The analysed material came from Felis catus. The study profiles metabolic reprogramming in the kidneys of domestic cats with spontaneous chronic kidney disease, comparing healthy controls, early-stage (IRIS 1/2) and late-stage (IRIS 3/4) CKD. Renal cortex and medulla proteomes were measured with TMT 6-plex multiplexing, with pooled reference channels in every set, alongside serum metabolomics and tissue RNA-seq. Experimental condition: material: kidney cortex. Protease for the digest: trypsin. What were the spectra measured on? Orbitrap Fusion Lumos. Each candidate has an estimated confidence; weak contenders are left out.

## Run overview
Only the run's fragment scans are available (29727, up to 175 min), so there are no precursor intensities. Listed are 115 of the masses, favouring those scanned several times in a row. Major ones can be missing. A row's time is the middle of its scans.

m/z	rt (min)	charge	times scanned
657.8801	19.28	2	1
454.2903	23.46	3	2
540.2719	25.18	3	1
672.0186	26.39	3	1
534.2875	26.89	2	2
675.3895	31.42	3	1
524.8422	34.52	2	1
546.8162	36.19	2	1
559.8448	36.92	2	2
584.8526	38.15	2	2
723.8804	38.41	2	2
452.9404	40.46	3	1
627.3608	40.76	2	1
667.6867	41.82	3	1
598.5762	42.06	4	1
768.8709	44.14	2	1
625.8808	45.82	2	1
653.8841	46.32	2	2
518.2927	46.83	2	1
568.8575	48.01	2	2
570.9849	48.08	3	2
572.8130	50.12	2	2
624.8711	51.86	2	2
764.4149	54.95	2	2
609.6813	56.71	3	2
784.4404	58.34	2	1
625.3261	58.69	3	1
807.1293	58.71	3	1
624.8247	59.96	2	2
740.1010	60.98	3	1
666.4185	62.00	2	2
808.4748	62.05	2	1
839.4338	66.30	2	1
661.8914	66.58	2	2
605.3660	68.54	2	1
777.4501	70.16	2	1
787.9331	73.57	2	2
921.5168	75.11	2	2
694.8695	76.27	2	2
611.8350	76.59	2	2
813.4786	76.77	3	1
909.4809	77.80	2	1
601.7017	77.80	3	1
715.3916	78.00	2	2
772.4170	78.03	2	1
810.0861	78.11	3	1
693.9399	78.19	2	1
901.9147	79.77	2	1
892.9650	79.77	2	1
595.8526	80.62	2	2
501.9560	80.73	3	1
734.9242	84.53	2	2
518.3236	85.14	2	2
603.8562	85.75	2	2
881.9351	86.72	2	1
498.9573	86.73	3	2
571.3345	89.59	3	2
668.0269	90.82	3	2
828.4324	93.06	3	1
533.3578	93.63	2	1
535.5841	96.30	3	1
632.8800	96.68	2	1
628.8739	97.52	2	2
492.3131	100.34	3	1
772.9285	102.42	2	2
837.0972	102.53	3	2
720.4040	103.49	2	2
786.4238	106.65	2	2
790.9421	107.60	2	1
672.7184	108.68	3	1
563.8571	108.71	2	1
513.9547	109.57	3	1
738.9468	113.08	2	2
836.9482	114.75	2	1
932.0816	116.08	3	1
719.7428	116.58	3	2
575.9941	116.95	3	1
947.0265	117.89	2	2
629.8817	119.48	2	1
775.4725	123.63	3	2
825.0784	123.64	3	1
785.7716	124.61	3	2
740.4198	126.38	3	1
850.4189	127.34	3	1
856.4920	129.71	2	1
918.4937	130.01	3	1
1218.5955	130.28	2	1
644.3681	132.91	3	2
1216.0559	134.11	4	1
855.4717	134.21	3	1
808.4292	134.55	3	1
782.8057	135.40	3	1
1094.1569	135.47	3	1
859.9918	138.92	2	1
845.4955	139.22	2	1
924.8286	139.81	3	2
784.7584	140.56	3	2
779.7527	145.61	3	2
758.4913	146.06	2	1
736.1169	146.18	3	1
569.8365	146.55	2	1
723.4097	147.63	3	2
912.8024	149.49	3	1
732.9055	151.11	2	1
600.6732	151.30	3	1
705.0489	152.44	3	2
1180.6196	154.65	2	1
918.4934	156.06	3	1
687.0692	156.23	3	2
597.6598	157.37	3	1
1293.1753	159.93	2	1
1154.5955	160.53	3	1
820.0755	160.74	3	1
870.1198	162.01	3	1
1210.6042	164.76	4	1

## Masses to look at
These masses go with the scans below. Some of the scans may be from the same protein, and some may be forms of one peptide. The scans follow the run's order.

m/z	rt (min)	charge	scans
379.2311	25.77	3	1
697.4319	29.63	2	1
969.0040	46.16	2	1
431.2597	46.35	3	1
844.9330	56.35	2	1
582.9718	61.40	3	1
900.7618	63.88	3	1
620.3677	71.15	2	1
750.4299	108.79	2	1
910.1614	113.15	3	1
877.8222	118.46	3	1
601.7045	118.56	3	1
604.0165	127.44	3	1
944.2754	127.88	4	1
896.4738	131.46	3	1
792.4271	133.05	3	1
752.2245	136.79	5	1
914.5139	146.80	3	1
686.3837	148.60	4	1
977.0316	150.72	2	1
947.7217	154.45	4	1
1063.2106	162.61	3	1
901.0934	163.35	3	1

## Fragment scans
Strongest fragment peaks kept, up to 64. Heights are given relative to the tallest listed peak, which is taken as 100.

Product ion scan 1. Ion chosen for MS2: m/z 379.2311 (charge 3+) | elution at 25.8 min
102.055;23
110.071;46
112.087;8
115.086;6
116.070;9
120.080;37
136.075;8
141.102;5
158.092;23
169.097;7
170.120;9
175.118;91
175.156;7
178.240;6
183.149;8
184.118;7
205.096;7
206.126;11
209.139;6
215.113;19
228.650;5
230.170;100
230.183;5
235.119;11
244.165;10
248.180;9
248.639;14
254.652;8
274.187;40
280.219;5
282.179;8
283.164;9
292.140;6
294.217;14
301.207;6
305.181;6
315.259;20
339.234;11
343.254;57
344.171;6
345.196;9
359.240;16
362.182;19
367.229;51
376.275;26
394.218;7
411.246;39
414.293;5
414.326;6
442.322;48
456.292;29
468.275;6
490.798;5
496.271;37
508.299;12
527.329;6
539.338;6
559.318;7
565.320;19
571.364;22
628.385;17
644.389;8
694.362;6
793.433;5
What each peak is:
  175.118 y1
  359.240 y3
  456.292 y4
  228.650 y4^2
  527.329 y5
  367.229 b1
  184.118 b1^2
  496.271 b2
  248.639 b2^2
  305.181 b3^2
  158.092 y1-NH3
  339.234 a1
  468.275 a2
  282.179 int. LAP
  102.055 imm(E)
  110.071 imm(H)
  112.087 imm(R-NH3)
  230.170 intact tag
Proposed sequence: (tmt)-HELAPALR, probability 99%

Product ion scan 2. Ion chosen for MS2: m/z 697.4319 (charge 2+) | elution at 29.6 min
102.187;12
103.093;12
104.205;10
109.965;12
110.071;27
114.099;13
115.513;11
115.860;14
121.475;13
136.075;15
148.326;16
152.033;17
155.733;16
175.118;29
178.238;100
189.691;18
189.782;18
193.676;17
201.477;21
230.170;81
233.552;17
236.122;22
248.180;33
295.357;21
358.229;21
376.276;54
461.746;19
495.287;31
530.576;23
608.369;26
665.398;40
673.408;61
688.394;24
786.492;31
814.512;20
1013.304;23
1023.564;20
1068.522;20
What each peak is:
  376.276 y1
  673.408 y4
  786.492 y5
  358.229 b1
  495.287 b2
  608.369 b3
  110.071 imm(H)
  230.170 intact tag
Proposed sequence: (tmt)-QHILPAEK(tmt), probability 98%

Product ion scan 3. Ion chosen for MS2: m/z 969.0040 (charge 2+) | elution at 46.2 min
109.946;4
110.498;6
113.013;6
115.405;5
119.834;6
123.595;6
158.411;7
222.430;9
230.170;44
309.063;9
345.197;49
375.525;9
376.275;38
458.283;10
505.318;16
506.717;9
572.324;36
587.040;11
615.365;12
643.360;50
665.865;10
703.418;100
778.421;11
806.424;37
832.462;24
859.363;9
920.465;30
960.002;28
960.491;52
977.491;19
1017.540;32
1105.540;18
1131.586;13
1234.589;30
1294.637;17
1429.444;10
What each peak is:
  376.275 y1
  505.318 y2
  703.418 y4
  832.462 y5
  1017.540 y7
  1131.586 y8
  1294.637 y9
  345.197 b1
  458.283 b2
  572.324 b3
  643.360 b4
  806.424 b5
  920.465 b6
  977.491 b7
  1105.540 b8
  1234.589 b9
  615.365 a4
  960.002 precursor-H2O^2
  960.491 precursor-NH3^2
  230.170 intact tag
Proposed sequence: (tmt)-DINAYNGQEPTEK(tmt), probability 99%

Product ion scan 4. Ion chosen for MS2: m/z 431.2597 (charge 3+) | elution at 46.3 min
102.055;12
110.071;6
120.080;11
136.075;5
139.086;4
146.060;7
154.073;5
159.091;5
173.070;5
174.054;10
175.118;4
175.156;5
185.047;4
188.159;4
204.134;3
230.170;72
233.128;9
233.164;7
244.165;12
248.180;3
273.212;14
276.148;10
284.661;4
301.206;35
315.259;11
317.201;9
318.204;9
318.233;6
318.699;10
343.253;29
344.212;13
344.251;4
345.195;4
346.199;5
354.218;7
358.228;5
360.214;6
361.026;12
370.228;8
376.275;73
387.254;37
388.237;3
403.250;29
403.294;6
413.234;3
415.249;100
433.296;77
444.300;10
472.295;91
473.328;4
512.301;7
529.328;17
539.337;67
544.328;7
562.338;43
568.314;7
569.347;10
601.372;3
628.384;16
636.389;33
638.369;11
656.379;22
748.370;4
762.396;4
What each peak is:
  376.275 y1
  539.337 y2
  636.389 y3
  318.699 y3^2
  343.253 b1
  472.295 b2
  569.347 b3
  656.379 b4
  638.369 b4-H2O
  315.259 a1
  444.300 a2
  628.384 a4
  102.055 imm(E)
  136.075 imm(Y)
  230.170 intact tag
Proposed sequence: (tmt)-IEPSPYK(tmt), probability 99%

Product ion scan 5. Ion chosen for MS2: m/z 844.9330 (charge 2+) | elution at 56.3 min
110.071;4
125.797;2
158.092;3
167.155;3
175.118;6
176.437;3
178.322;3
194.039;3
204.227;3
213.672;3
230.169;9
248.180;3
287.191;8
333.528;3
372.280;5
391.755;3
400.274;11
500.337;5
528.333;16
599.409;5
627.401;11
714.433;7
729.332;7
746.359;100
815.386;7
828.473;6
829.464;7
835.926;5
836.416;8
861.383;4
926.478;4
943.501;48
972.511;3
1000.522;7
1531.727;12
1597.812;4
What each peak is:
  175.118 y1
  746.359 y7
  861.383 y8
  287.191 b1
  400.274 b2
  528.333 b3
  627.401 b4
  714.433 b5
  828.473 b6
  943.501 b7
  1000.522 b8
  158.092 y1-NH3
  729.332 y7-NH3
  926.478 b7-NH3
  372.280 a2
  500.337 a3
  599.409 a4
  835.926 precursor-H2O^2
  836.416 precursor-NH3^2
  230.169 intact tag
Proposed sequence: (tmt)-GLQVSNN(deam)GPC(cam)LGSR, probability 99%

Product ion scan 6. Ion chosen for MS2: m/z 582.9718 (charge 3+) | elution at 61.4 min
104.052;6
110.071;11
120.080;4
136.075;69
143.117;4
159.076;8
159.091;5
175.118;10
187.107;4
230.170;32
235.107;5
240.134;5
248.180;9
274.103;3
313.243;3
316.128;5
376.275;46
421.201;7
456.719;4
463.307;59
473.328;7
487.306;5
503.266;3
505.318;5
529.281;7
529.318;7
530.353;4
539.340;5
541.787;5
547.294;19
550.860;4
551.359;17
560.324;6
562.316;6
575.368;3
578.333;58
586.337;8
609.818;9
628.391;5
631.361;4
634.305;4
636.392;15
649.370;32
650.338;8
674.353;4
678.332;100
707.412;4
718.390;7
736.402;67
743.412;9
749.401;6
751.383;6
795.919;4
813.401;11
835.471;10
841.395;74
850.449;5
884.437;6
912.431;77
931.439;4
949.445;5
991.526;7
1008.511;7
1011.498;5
What each peak is:
  376.275 y1
  463.307 y2
  578.333 y3
  649.370 y4
  736.402 y5
  835.471 y6
  547.294 b3
  678.332 b4
  841.395 b5
  912.431 b6
  1011.498 b7
  560.324 y3-H2O
  631.361 y4-H2O
  718.390 y5-H2O
  529.281 b3-H2O
  650.338 a4
  813.401 a5
  884.437 a6
  159.076 int. SA
  187.107 int. VS
  235.107 int. YA
  274.103 int. SAD
  104.052 imm(M)
  136.075 imm(Y)
  230.170 intact tag
Proposed sequence: (tmt)-DTTMYAVSADSK(tmt), probability 99%

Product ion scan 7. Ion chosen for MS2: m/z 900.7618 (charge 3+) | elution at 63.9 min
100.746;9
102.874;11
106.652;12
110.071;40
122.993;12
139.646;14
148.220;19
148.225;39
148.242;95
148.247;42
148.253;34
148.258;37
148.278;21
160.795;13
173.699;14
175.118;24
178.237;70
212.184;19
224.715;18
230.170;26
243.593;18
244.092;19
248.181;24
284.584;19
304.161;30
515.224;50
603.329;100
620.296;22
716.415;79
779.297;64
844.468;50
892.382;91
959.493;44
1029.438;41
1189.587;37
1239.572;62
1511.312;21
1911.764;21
What each peak is:
  175.118 y1
  304.161 y2
  779.297 y6
  892.382 y7
  1029.438 y8
  515.224 y8^2
  1239.572 y10
  620.296 y10^2
  603.329 b4
  716.415 b5
  844.468 b6
  959.493 b7
  1189.587 b9
  244.092 int. QD
  110.071 imm(H)
  230.170 intact tag
Proposed sequence: (tmt)-ASTNIQDTEGNTPLHLAC(cam)DEER, probability 99%

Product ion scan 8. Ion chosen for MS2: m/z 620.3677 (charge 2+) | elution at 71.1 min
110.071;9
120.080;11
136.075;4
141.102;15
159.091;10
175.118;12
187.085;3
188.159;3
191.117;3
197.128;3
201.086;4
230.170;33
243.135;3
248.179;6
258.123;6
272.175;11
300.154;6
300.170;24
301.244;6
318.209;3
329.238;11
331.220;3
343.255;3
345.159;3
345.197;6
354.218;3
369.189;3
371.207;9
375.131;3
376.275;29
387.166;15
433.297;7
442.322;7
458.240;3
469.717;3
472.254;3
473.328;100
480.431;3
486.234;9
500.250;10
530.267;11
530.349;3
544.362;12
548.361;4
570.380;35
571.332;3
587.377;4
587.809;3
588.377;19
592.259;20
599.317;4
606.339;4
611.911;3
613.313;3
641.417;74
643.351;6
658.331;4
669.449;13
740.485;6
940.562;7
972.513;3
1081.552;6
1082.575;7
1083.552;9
What each peak is:
  376.275 y1
  473.328 y2
  544.362 y3
  641.417 y4
  740.485 y5
  940.562 y7
  300.170 b2
  371.207 b3
  500.250 b4
  599.317 b5
  272.175 a2
  472.254 a4
  197.128 int. VP
  201.086 int. AE
  258.123 int. WA
  300.154 int. AEV
  387.166 int. WAE
  486.234 int. WAEV
  159.091 imm(W)
  230.170 intact tag
Proposed sequence: IWAEVPAPK(tmt), probability 99%

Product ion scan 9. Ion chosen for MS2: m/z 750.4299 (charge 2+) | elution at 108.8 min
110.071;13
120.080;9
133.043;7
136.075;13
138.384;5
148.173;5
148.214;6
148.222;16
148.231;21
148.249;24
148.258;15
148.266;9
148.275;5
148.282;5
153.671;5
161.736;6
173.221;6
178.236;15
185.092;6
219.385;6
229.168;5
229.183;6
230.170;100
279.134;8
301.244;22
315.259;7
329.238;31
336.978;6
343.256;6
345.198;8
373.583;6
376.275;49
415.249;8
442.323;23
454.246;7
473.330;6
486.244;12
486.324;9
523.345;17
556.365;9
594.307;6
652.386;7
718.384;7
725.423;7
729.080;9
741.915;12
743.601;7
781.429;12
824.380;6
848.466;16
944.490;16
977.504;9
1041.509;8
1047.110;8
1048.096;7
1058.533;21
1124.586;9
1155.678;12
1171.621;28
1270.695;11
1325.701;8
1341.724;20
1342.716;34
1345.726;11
What each peak is:
  376.275 y1
  523.345 y2
  652.386 y3
  781.429 y4
  944.490 y5
  1058.533 y6
  1171.621 y7
  329.238 b1
  442.323 b2
  556.365 b3
  848.466 b5
  977.504 b6
  1124.586 b7
  1041.509 y6-NH3
  301.244 a1
  741.915 precursor-NH3^2
  120.080 imm(F)
  136.075 imm(Y)
  230.170 intact tag
Proposed sequence: (tmt)-VINYEEFK(tmt), probability 99%

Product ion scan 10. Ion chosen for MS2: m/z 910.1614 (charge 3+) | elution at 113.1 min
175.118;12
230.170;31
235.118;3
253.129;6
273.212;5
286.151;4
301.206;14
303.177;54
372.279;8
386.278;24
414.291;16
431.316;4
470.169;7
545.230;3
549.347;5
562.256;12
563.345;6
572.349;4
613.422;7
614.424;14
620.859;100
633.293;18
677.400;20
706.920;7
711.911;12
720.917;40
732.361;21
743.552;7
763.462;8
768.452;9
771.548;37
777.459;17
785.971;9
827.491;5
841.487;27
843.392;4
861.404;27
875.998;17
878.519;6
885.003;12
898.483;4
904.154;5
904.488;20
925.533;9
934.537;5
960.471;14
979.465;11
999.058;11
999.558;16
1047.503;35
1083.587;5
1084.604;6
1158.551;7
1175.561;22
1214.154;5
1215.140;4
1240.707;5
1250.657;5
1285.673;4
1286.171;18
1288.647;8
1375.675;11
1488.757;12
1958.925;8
What each peak is:
  175.118 y1
  303.177 y3
  562.256 y6
  633.293 y7
  732.361 y8
  861.404 y9
  960.471 y10
  1047.503 y11
  1175.561 y12
  1288.647 y13
  1375.675 y14
  1488.757 y15
  979.465 y19^2
  301.206 b1
  414.291 b2
  771.548 b3
  386.278 b3^2
  563.345 b6^2
  1240.707 b7
  620.859 b7^2
  677.400 b8^2
  720.917 b9^2
  777.459 b10^2
  841.487 b11^2
  885.003 b12^2
  934.537 b13^2
  999.058 b14^2
  286.151 y3-NH3
  545.230 y6-NH3
  843.392 y9-H2O
  711.911 b9-H2O^2
  768.452 b10-H2O^2
  875.998 b12-H2O^2
  925.533 b13-H2O^2
  273.212 a1
  743.552 a3
  904.154 precursor-H2O^3
  904.488 precursor-NH3^3
  470.169 int. PPC(cam)D
  230.170 intact tag
  999.558 b14^2+i
Proposed sequence: (tmt)-ALK(tmt)PPC(cam)DLSLQSVEVAGSDGAR, probability 99%

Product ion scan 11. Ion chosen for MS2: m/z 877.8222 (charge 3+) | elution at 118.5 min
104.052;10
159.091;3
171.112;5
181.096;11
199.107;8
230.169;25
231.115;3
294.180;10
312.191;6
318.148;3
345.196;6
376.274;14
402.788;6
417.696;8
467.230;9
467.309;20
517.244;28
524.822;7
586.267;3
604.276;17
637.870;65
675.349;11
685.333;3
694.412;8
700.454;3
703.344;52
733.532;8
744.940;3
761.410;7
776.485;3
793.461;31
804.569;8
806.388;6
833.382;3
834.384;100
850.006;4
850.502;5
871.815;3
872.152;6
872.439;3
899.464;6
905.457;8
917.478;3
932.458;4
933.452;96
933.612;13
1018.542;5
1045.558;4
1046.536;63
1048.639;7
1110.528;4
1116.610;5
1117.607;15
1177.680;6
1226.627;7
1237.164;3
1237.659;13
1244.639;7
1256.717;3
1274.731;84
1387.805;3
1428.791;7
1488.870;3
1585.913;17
What each peak is:
  376.274 y1
  733.532 y2
  804.569 y3
  402.788 y3^2
  933.612 y4
  467.309 y4^2
  1048.639 y5
  524.822 y5^2
  1177.680 y6
  1274.731 y7
  637.870 y7^2
  1387.805 y8
  694.412 y8^2
  1488.870 y9
  744.940 y9^2
  1585.913 y10
  793.461 y10^2
  850.006 y11^2
  345.196 b1
  517.244 b3
  604.276 b4
  703.344 b5
  834.384 b6
  933.452 b7
  1046.536 b8
  1244.639 b10
  1256.717 y7-H2O
  586.267 b4-H2O
  685.333 b5-H2O
  1226.627 b10-H2O
  675.349 a5
  806.388 a6
  905.457 a7
  1018.542 a8
  871.815 precursor-H2O^3
  872.152 precursor-NH3^3
  171.112 int. PT-CO
  181.096 int. PT-H2O
  199.107 int. PT
  231.115 int. VM
  294.180 int. LPT-H2O
  312.191 int. LPT
  318.148 int. SVM
  899.464 int. PEDEAK(tmt)
  104.052 imm(M)
  230.169 intact tag
  850.502 y11^2+i
Proposed sequence: (tmt)-DGDSVMVLPTIPEDEAK(tmt)K(tmt), probability 99%

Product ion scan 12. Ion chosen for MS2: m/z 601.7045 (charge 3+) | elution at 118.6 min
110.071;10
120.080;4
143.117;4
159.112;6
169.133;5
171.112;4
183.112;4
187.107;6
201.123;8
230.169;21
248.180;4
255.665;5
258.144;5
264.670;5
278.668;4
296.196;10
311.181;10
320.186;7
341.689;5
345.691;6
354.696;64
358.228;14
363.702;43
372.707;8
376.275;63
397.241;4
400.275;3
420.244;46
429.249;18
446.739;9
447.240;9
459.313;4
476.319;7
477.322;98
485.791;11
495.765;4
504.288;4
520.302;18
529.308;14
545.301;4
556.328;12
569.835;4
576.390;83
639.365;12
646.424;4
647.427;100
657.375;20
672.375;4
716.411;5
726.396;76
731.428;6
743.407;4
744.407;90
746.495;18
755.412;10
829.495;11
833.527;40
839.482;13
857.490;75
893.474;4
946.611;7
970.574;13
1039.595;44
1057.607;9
What each peak is:
  376.275 y1
  477.322 y2
  576.390 y3
  647.427 y4
  746.495 y5
  833.527 y6
  946.611 y7
  358.228 b2
  556.328 b4
  657.375 b5
  744.407 b6
  857.490 b7
  970.574 b8
  1057.607 b9
  459.313 y2-H2O
  639.365 b5-H2O
  726.396 b6-H2O
  839.482 b7-H2O
  1039.595 b9-H2O
  716.411 a6
  829.495 a7
  143.117 int. VA-CO
  159.112 int. SV-CO
  171.112 int. VA
  183.112 int. SL-H2O
  187.107 int. SV
  201.123 int. SL
  258.144 int. SVA
  230.169 intact tag
Proposed sequence: (tmt)-GAPTTSLISVAVTK(tmt), probability 99%

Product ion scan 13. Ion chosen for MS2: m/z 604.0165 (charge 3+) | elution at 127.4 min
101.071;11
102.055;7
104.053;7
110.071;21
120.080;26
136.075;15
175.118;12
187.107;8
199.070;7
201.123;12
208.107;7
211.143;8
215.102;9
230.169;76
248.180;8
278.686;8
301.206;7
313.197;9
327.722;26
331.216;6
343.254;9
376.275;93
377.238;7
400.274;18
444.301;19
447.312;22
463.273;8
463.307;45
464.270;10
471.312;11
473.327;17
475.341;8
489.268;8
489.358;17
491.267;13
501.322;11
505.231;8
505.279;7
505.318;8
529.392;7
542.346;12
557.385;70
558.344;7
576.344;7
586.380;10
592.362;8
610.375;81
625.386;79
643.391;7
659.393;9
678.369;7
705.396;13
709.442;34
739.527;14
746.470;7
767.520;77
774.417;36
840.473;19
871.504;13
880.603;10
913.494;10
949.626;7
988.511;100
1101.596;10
What each peak is:
  376.275 y1
  463.307 y2
  610.375 y3
  709.442 y4
  301.206 b1
  400.274 b2
  501.322 b3
  558.344 b4
  659.393 b5
  774.417 b6
  988.511 b8
  1101.596 b9
  592.362 y3-H2O
  473.327 a3
  120.080 imm(F)
  230.169 intact tag
Proposed sequence: (tmt)-AVTGTDVDIVFSK(tmt), probability 99%

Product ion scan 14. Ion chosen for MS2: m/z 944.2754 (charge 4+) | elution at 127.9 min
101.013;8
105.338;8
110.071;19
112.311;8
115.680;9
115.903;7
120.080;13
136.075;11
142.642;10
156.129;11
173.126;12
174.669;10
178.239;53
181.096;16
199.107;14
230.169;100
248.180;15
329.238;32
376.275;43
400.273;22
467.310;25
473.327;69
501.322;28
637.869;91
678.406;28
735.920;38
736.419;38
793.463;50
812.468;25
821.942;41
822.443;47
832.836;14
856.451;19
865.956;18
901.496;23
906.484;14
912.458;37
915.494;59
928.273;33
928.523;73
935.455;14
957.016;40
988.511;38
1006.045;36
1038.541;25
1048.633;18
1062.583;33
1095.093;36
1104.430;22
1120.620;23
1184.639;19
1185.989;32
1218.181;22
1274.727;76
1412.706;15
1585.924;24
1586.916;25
What each peak is:
  376.275 y1
  467.310 y4^2
  1048.633 y5
  1274.727 y7
  637.869 y7^2
  1585.924 y10
  793.463 y10^2
  329.238 b1
  400.273 b2
  501.322 b3
  812.468 b6
  678.406 b8^2
  735.920 b9^2
  821.942 b11^2
  988.511 b14^2
  736.419 y9-NH3^2
  856.451 b12-H2O^2
  906.484 b13-NH3^2
  1184.639 b18-H2O^2
  473.327 a3
  181.096 int. TP-H2O
  199.107 int. TP
  230.169 intact tag
  822.443 b11^2+i
  1586.916 y10+i
Proposed sequence: (tmt)-VATPVDWK(tmt)DGDSVM(ox)VLPTIPEDEAK(tmt)K(tmt) via the M+1 peak, probability 99%

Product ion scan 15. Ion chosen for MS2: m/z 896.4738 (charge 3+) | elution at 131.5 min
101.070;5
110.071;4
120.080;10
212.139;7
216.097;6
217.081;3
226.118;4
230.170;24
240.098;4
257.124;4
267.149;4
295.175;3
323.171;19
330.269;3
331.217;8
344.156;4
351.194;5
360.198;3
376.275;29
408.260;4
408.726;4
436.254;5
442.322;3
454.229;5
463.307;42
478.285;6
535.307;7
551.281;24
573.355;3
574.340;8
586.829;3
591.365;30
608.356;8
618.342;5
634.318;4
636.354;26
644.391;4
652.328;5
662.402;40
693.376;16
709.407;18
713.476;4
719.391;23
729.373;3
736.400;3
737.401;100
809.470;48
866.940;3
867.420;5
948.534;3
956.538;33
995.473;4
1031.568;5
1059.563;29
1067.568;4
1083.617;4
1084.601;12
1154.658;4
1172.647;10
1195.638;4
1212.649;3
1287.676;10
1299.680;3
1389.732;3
What each peak is:
  376.275 y1
  463.307 y2
  591.365 y3
  662.402 y4
  809.470 y5
  956.538 y6
  1084.601 y7
  1212.649 y8
  1299.680 y9
  331.217 b1
  478.285 b2
  535.307 b3
  636.354 b4
  737.401 b5
  1059.563 b8
  1172.647 b9
  1287.676 b10
  573.355 y3-H2O
  574.340 y3-NH3
  644.391 y4-H2O
  1067.568 y7-NH3
  1195.638 y8-NH3
  618.342 b4-H2O
  719.391 b5-H2O
  608.356 a4
  709.407 a5
  1031.568 a8
  216.097 int. SQ
  217.081 int. DT
  226.118 int. PQ
  257.124 int. QQ
  323.171 int. PPQ
  344.156 int. SQQ
  436.254 int. PPQI
  454.229 int. PQID
  551.281 int. PPQID
  652.328 int. PPQIDT
  101.070 imm(Q)
  120.080 imm(F)
  230.170 intact tag
Proposed sequence: (tmt)-TFGTTPPQIDTSQQFFAQSK(tmt), probability 99%

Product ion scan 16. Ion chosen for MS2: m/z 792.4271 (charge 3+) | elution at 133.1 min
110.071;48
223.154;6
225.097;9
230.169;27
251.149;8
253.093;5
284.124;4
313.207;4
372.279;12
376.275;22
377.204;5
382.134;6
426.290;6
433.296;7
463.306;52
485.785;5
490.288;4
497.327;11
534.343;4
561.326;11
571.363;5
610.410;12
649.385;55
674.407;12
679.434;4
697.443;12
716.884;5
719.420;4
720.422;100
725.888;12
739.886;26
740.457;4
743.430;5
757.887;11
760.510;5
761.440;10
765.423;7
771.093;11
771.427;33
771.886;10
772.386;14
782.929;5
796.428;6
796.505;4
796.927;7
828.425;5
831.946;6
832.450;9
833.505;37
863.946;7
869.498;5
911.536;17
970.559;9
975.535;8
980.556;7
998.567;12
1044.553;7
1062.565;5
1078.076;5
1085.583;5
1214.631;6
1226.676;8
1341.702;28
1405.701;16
What each peak is:
  376.275 y1
  463.306 y2
  649.385 y3
  720.422 y4
  833.505 y5
  970.559 y6
  485.785 y6^2
  1085.583 y7
  1214.631 y8
  377.204 b1
  490.288 b2
  561.326 b3
  674.407 b4
  761.440 b5
  975.535 b7
  1062.565 b8
  1405.701 b11
  771.886 b12^2
  828.425 b13^2
  863.946 b14^2
  223.154 y2-H2O^2
  426.290 b2-CH4SO
  497.327 b3-CH4SO
  610.410 b4-CH4SO
  697.443 b5-CH4SO
  743.430 b5-H2O
  796.505 b6-CH4SO
  911.536 b7-CH4SO
  998.567 b8-CH4SO
  1044.553 b8-H2O
  1226.676 b10-CH4SO
  1341.702 b11-CH4SO
  771.093 precursor-CH4SO^3
  225.097 int. DH-CO
  251.149 int. HL
  253.093 int. DH
  382.134 int. EDH
  110.071 imm(H)
  230.169 intact tag
  772.386 b12^2+i
Proposed sequence: (tmt)-M(ox)IALSVDSVEDHLAWSK(tmt), probability 99%

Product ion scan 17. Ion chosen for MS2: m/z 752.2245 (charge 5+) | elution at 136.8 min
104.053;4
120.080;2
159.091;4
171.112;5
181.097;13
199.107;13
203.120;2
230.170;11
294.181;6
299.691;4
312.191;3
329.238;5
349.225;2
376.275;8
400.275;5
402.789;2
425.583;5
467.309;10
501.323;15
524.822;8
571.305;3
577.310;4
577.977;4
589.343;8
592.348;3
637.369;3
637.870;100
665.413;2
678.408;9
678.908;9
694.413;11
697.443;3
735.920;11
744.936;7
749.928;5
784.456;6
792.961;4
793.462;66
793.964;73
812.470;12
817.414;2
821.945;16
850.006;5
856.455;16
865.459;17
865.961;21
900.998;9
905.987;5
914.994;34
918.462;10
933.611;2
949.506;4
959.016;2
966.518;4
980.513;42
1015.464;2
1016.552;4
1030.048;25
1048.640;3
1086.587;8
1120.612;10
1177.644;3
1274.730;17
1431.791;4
Compared with scan 11, this peptide measures about 1125.64 Da heavier. Shared peaks include that scan's y5, y5^2, y7, y7^2, y8^2, y9^2, y10^2 and y11^2.
What each peak is:
  376.275 y1
  402.789 y3^2
  933.611 y4
  467.309 y4^2
  1048.640 y5
  524.822 y5^2
  589.343 y6^2
  1274.730 y7
  637.870 y7^2
  425.583 y7^3
  694.413 y8^2
  744.936 y9^2
  793.462 y10^2
  850.006 y11^2
  329.238 b1
  400.275 b2
  501.323 b3
  697.443 b5
  812.470 b6
  678.408 b8^2
  735.920 b9^2
  821.945 b11^2
  865.459 b12^2
  914.994 b13^2
  980.513 b14^2
  1030.048 b15^2
  1086.587 b16^2
  784.456 y10-H2O^2
  856.455 b12-H2O^2
  905.987 b13-H2O^2
  171.112 int. TP-CO
  181.097 int. TP-H2O
  199.107 int. TP
  294.181 int. LPT-H2O
  312.191 int. LPT
  104.053 imm(M)
  159.091 imm(W)
  230.170 intact tag
  678.908 b8^2+i
  793.964 y10^2+i
  865.961 b12^2+i
Proposed sequence: (tmt)-VATPVDWK(tmt)DGDSVMVLPTIPEDEAK(tmt)K(tmt), probability 99%

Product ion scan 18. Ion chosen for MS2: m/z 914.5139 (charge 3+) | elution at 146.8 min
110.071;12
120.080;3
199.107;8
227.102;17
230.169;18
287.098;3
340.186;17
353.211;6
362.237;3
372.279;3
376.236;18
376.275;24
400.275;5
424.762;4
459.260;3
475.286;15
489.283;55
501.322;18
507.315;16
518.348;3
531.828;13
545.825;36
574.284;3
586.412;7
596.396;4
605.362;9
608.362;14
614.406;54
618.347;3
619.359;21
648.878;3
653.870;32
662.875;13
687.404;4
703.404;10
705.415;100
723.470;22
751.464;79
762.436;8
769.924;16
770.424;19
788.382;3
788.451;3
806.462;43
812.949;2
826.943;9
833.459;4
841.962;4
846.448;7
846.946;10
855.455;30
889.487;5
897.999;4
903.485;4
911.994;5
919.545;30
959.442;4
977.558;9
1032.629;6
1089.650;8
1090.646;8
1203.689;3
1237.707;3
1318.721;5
What each peak is:
  376.275 y1
  507.315 y2
  608.362 y3
  705.415 y4
  353.211 y4^2
  806.462 y5
  919.545 y6
  1032.629 y7
  1089.650 y8
  1203.689 y9
  1318.721 y10
  400.275 b2
  501.322 b3
  614.406 b4
  751.464 b5
  376.236 b5^2
  424.762 b6^2
  977.558 b7
  489.283 b7^2
  1090.646 b8
  545.825 b8^2
  1237.707 b9
  619.359 b9^2
  662.875 b10^2
  769.924 b12^2
  826.943 b13^2
  855.455 b14^2
  911.994 b15^2
  687.404 y4-H2O
  788.451 y5-H2O
  596.396 b4-H2O
  653.870 b10-H2O^2
  703.404 b11-H2O^2
  846.448 b14-H2O^2
  846.946 b14-NH3^2
  903.485 b15-NH3^2
  372.279 a2
  586.412 a4
  723.470 a5
  199.107 int. TP
  227.102 int. PE
  287.098 int. DNG
  340.186 int. PEL
  574.284 int. PELFS
  110.071 imm(H)
  120.080 imm(F)
  230.169 intact tag
  770.424 b12^2+i
Proposed sequence: (tmt)-GITLHPELFSVDNGLLTPTMK(tmt), probability 99%

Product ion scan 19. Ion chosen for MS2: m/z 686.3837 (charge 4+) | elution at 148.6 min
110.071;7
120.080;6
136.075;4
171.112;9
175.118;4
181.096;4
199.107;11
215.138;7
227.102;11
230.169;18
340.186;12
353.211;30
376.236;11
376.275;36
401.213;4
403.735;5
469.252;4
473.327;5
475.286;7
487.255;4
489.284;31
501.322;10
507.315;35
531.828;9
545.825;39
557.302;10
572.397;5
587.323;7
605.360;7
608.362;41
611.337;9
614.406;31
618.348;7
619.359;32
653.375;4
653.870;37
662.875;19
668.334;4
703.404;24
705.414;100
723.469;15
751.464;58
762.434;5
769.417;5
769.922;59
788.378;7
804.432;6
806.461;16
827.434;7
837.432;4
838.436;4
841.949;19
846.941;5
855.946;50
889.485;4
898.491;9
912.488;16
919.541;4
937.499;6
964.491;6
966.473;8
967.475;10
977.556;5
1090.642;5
Against scan 18, the neutral mass is about 0.99 Da heavier. Shared peaks include scan 18's b12^2, y1, y2, y3, y4, y4^2, y5 and y6. Shifted by that mass, divided by the ion's charge: that scan's b13^2 to 827.434, b14^2 to 855.946, b15^2 to 912.488.
What each peak is:
  376.275 y1
  507.315 y2
  608.362 y3
  705.414 y4
  353.211 y4^2
  806.461 y5
  403.735 y5^2
  919.541 y6
  501.322 b3
  614.406 b4
  751.464 b5
  376.236 b5^2
  977.556 b7
  489.284 b7^2
  1090.642 b8
  545.825 b8^2
  619.359 b9^2
  662.875 b10^2
  769.922 b12^2
  827.434 b13^2
  855.946 b14^2
  912.488 b15^2
  653.870 b10-H2O^2
  703.404 b11-H2O^2
  846.941 b14-H2O^2
  473.327 a3
  723.469 a5
  171.112 int. GL
  181.096 int. TP-H2O
  199.107 int. TP
  215.138 int. IT
  227.102 int. PE
  340.186 int. PEL
  487.255 int. PELF
  110.071 imm(H)
  120.080 imm(F)
  230.169 intact tag
Proposed sequence: (tmt)-GITLHPELFSVDN(deam)GLLTPTMK(tmt), probability 98%

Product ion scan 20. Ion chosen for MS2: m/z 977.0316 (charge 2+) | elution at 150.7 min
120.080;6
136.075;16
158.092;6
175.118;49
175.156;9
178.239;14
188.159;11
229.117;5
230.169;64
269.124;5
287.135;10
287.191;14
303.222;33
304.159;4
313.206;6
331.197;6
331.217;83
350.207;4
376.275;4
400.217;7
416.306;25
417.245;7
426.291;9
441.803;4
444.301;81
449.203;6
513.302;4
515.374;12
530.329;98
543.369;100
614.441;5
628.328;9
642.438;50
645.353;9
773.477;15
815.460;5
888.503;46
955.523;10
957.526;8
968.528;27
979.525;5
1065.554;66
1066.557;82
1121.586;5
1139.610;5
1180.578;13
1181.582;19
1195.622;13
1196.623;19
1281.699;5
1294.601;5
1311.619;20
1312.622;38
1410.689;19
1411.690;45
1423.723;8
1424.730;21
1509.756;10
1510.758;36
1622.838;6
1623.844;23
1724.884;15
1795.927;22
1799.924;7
What each peak is:
  175.118 y1
  304.159 y2
  417.245 y3
  530.329 y4
  645.353 y5
  815.460 y7
  1065.554 y9
  1180.578 y10
  1311.619 y11
  1410.689 y12
  1509.756 y13
  1622.838 y14
  331.217 b1
  444.301 b2
  543.369 b3
  642.438 b4
  773.477 b5
  888.503 b6
  1195.622 b9
  1423.723 b11
  158.092 y1-NH3
  287.135 y2-NH3
  400.217 y3-NH3
  513.302 y4-NH3
  628.328 y5-NH3
  1294.601 y11-NH3
  426.291 b2-H2O
  957.526 b7-H2O
  303.222 a1
  416.306 a2
  515.374 a3
  614.441 a4
  229.117 int. ID
  449.203 int. YGID
  136.075 imm(Y)
  230.169 intact tag
  1066.557 y9+i
  1181.582 y10+i
Proposed sequence: (tmt)-TIVVMDSYGIDLLER, probability 99%

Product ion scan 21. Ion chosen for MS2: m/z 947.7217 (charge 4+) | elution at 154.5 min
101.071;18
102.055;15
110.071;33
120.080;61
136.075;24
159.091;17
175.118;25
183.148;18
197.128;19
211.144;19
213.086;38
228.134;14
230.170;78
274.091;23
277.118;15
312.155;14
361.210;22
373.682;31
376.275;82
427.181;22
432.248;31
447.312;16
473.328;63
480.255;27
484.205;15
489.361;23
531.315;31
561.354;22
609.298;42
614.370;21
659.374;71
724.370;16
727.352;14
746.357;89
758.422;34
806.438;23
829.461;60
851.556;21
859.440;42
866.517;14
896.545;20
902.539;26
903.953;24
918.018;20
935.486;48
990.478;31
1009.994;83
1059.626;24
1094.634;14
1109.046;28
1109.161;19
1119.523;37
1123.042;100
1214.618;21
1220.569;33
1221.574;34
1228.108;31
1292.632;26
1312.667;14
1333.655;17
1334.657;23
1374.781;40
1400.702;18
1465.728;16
What each peak is:
  175.118 y1
  480.255 y4
  609.298 y5
  746.357 y6
  373.682 y6^2
  859.440 y7
  990.478 y8
  1119.523 y9
  1220.569 y10
  1333.655 y11
  361.210 b1
  432.248 b2
  531.315 b3
  659.374 b4
  806.438 b5
  935.486 b6
  1292.632 b9
  903.953 b13^2
  1009.994 b15^2
  1123.042 b17^2
  1228.108 b19^2
  183.148 int. PL-CO
  211.144 int. PL
  213.086 int. PD
  228.134 int. VQ
  277.118 int. FE
  101.071 imm(Q)
  102.055 imm(E)
  110.071 imm(H)
  120.080 imm(F)
  136.075 imm(Y)
  230.170 intact tag
  1221.574 y10+i
  1334.657 y11+i
Proposed sequence: (tmt)-MAVQFELEDLNMRPDPEPLLTEMIHEAAYR, probability 99%

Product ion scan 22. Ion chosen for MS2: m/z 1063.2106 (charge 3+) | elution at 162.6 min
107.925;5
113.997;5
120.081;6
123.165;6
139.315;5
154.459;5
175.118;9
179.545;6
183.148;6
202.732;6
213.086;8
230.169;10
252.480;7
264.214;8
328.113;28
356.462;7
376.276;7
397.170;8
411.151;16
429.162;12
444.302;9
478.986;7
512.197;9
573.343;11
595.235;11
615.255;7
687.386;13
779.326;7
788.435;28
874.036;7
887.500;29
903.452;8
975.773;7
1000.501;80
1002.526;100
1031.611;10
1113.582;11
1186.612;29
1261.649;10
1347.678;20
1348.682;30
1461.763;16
What each peak is:
  175.118 y1
  903.452 y7
  1000.501 y8
  1113.582 y9
  1347.678 y11
  444.302 b2
  573.343 b3
  687.386 b4
  788.435 b5
  887.500 b6
  1002.526 b7
  1186.612 b9
  213.086 int. DP
  328.113 int. PDD
  397.170 int. DPSP
  429.162 int. PDDT
  512.197 int. PSPDD
  120.081 imm(F)
  230.169 intact tag
  1348.682 y11+i
Proposed sequence: (tmt)-ITENTVDPSPDDTLISFLPLAHMFER, probability 90%

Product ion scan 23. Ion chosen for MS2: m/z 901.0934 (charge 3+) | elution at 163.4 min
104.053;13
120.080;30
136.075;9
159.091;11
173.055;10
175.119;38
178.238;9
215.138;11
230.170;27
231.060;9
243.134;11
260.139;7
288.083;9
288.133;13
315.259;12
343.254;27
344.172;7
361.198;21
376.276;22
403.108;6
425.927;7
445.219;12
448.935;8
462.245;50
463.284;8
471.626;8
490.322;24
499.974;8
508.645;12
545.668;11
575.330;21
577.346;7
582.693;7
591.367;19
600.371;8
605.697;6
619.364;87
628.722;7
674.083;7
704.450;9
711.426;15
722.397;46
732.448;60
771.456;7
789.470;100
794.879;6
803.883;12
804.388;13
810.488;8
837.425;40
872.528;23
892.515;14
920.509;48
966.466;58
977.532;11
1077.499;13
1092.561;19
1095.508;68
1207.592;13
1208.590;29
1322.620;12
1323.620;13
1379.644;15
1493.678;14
What each peak is:
  175.119 y1
  361.198 y2
  462.245 y3
  575.330 y4
  722.397 y5
  837.425 y6
  966.466 y7
  1095.508 y8
  1208.590 y9
  343.254 b1
  490.322 b2
  619.364 b3
  732.448 b4
  789.470 b5
  920.509 b6
  977.532 b7
  1092.561 b8
  1207.592 b9
  1322.620 b10
  1379.644 b11
  1493.678 b12
  344.172 y2-NH3
  445.219 y3-NH3
  1077.499 y8-H2O
  771.456 b5-H2O
  315.259 a1
  591.367 a3
  704.450 a4
  892.515 a6
  173.055 int. GD
  215.138 int. IT
  231.060 int. DD
  243.134 int. EL
  260.139 int. TW-CO
  288.083 int. GDD
  288.133 int. TW
  403.108 int. GDDD
  104.053 imm(M)
  120.080 imm(F)
  159.091 imm(W)
  230.170 intact tag
  1323.620 b10+i
Proposed sequence: (tmt)-IFELGMGDDDGNLEEDFITWR, probability 99%

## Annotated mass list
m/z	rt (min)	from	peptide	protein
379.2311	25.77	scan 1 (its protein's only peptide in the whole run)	(tmt)-HELAPALR	FHOD1 (rests on one peptide)
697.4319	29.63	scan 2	(tmt)-QHILPAEK(tmt)	ACAD11
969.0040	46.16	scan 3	(tmt)-DINAYNGQEPTEK(tmt)	PRDX6
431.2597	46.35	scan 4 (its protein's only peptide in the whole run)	(tmt)-IEPSPYK(tmt)	TM9SF2 (rests on one peptide)
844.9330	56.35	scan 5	(tmt)-GLQVSNN(deam)GPC(cam)LGSR	ACSL1
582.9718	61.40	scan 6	(tmt)-DTTMYAVSADSK(tmt)	PMPCA
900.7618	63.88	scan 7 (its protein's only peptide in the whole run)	(tmt)-ASTNIQDTEGNTPLHLAC(cam)DEER	PSMD10 (rests on one peptide)
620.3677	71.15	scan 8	IWAEVPAPK(tmt)	ALDH7A1
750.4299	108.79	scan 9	(tmt)-VINYEEFK(tmt)	TPPP3
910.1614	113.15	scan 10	(tmt)-ALK(tmt)PPC(cam)DLSLQSVEVAGSDGAR	ACSL1
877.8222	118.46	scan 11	(tmt)-DGDSVMVLPTIPEDEAK(tmt)K(tmt)	PRDX6
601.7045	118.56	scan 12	(tmt)-GAPTTSLISVAVTK(tmt)	ALDH7A1
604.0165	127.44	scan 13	(tmt)-AVTGTDVDIVFSK(tmt)	TPPP3
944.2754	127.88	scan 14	(tmt)-VATPVDWK(tmt)DGDSVM(ox)VLPTIPEDEAK(tmt)K(tmt) via the M+1 peak	PRDX6
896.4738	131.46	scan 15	(tmt)-TFGTTPPQIDTSQQFFAQSK(tmt)	ACAD11
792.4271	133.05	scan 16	(tmt)-M(ox)IALSVDSVEDHLAWSK(tmt)	PRDX6
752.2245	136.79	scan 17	(tmt)-VATPVDWK(tmt)DGDSVMVLPTIPEDEAK(tmt)K(tmt)	PRDX6
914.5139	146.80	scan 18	(tmt)-GITLHPELFSVDNGLLTPTMK(tmt)	ACSL1
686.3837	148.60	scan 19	(tmt)-GITLHPELFSVDN(deam)GLLTPTMK(tmt)	ACSL1
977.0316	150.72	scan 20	(tmt)-TIVVMDSYGIDLLER	ACSL1
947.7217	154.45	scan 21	(tmt)-MAVQFELEDLNMRPDPEPLLTEMIHEAAYR	PMPCA
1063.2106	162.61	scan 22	(tmt)-ITENTVDPSPDDTLISFLPLAHMFER	ACSL1
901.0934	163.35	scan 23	(tmt)-IFELGMGDDDGNLEEDFITWR	POR

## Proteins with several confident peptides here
- Scans 2 and 15: 2 peptides of Acyl-CoA dehydrogenase family member 11 (ACAD11, A0ABI8A4X9). These scans cover residues 359-378 and 393-400 of its 781 residues.
- Scans 3, 11, 14, 16 and 17: 4 peptides of Peroxiredoxin-6 (PRDX6, A0ABI7WE97). These scans cover residues 90-119 and 197-222 of its 246 residues.
- Scans 5, 10, 18, 19, 20 and 22: 5 peptides of Long-chain-fatty-acid--CoA ligase (ACSL1, A0ABI7X0L3). These scans cover residues 50-71, 99-112, 223-237, 303-328 and 655-675 of its 698 residues.
- Scans 6 and 21: 2 peptides of Alpha-MPP (PMPCA, A0ABI8A4T2). These scans cover residues 149-160 and 188-217 of its 527 residues.
- Scans 8 and 12: 2 peptides of aldehyde dehydrogenase (NAD(+)) (ALDH7A1, A0ABI7ZXA3). These scans cover residues 176-184 and 294-307 of its 614 residues.
- Scans 9 and 13: 2 peptides of Tubulin polymerization-promoting protein family member 3 (TPPP3, A0ABI7W862). These scans cover residues 49-61 and 69-76 of its 176 residues.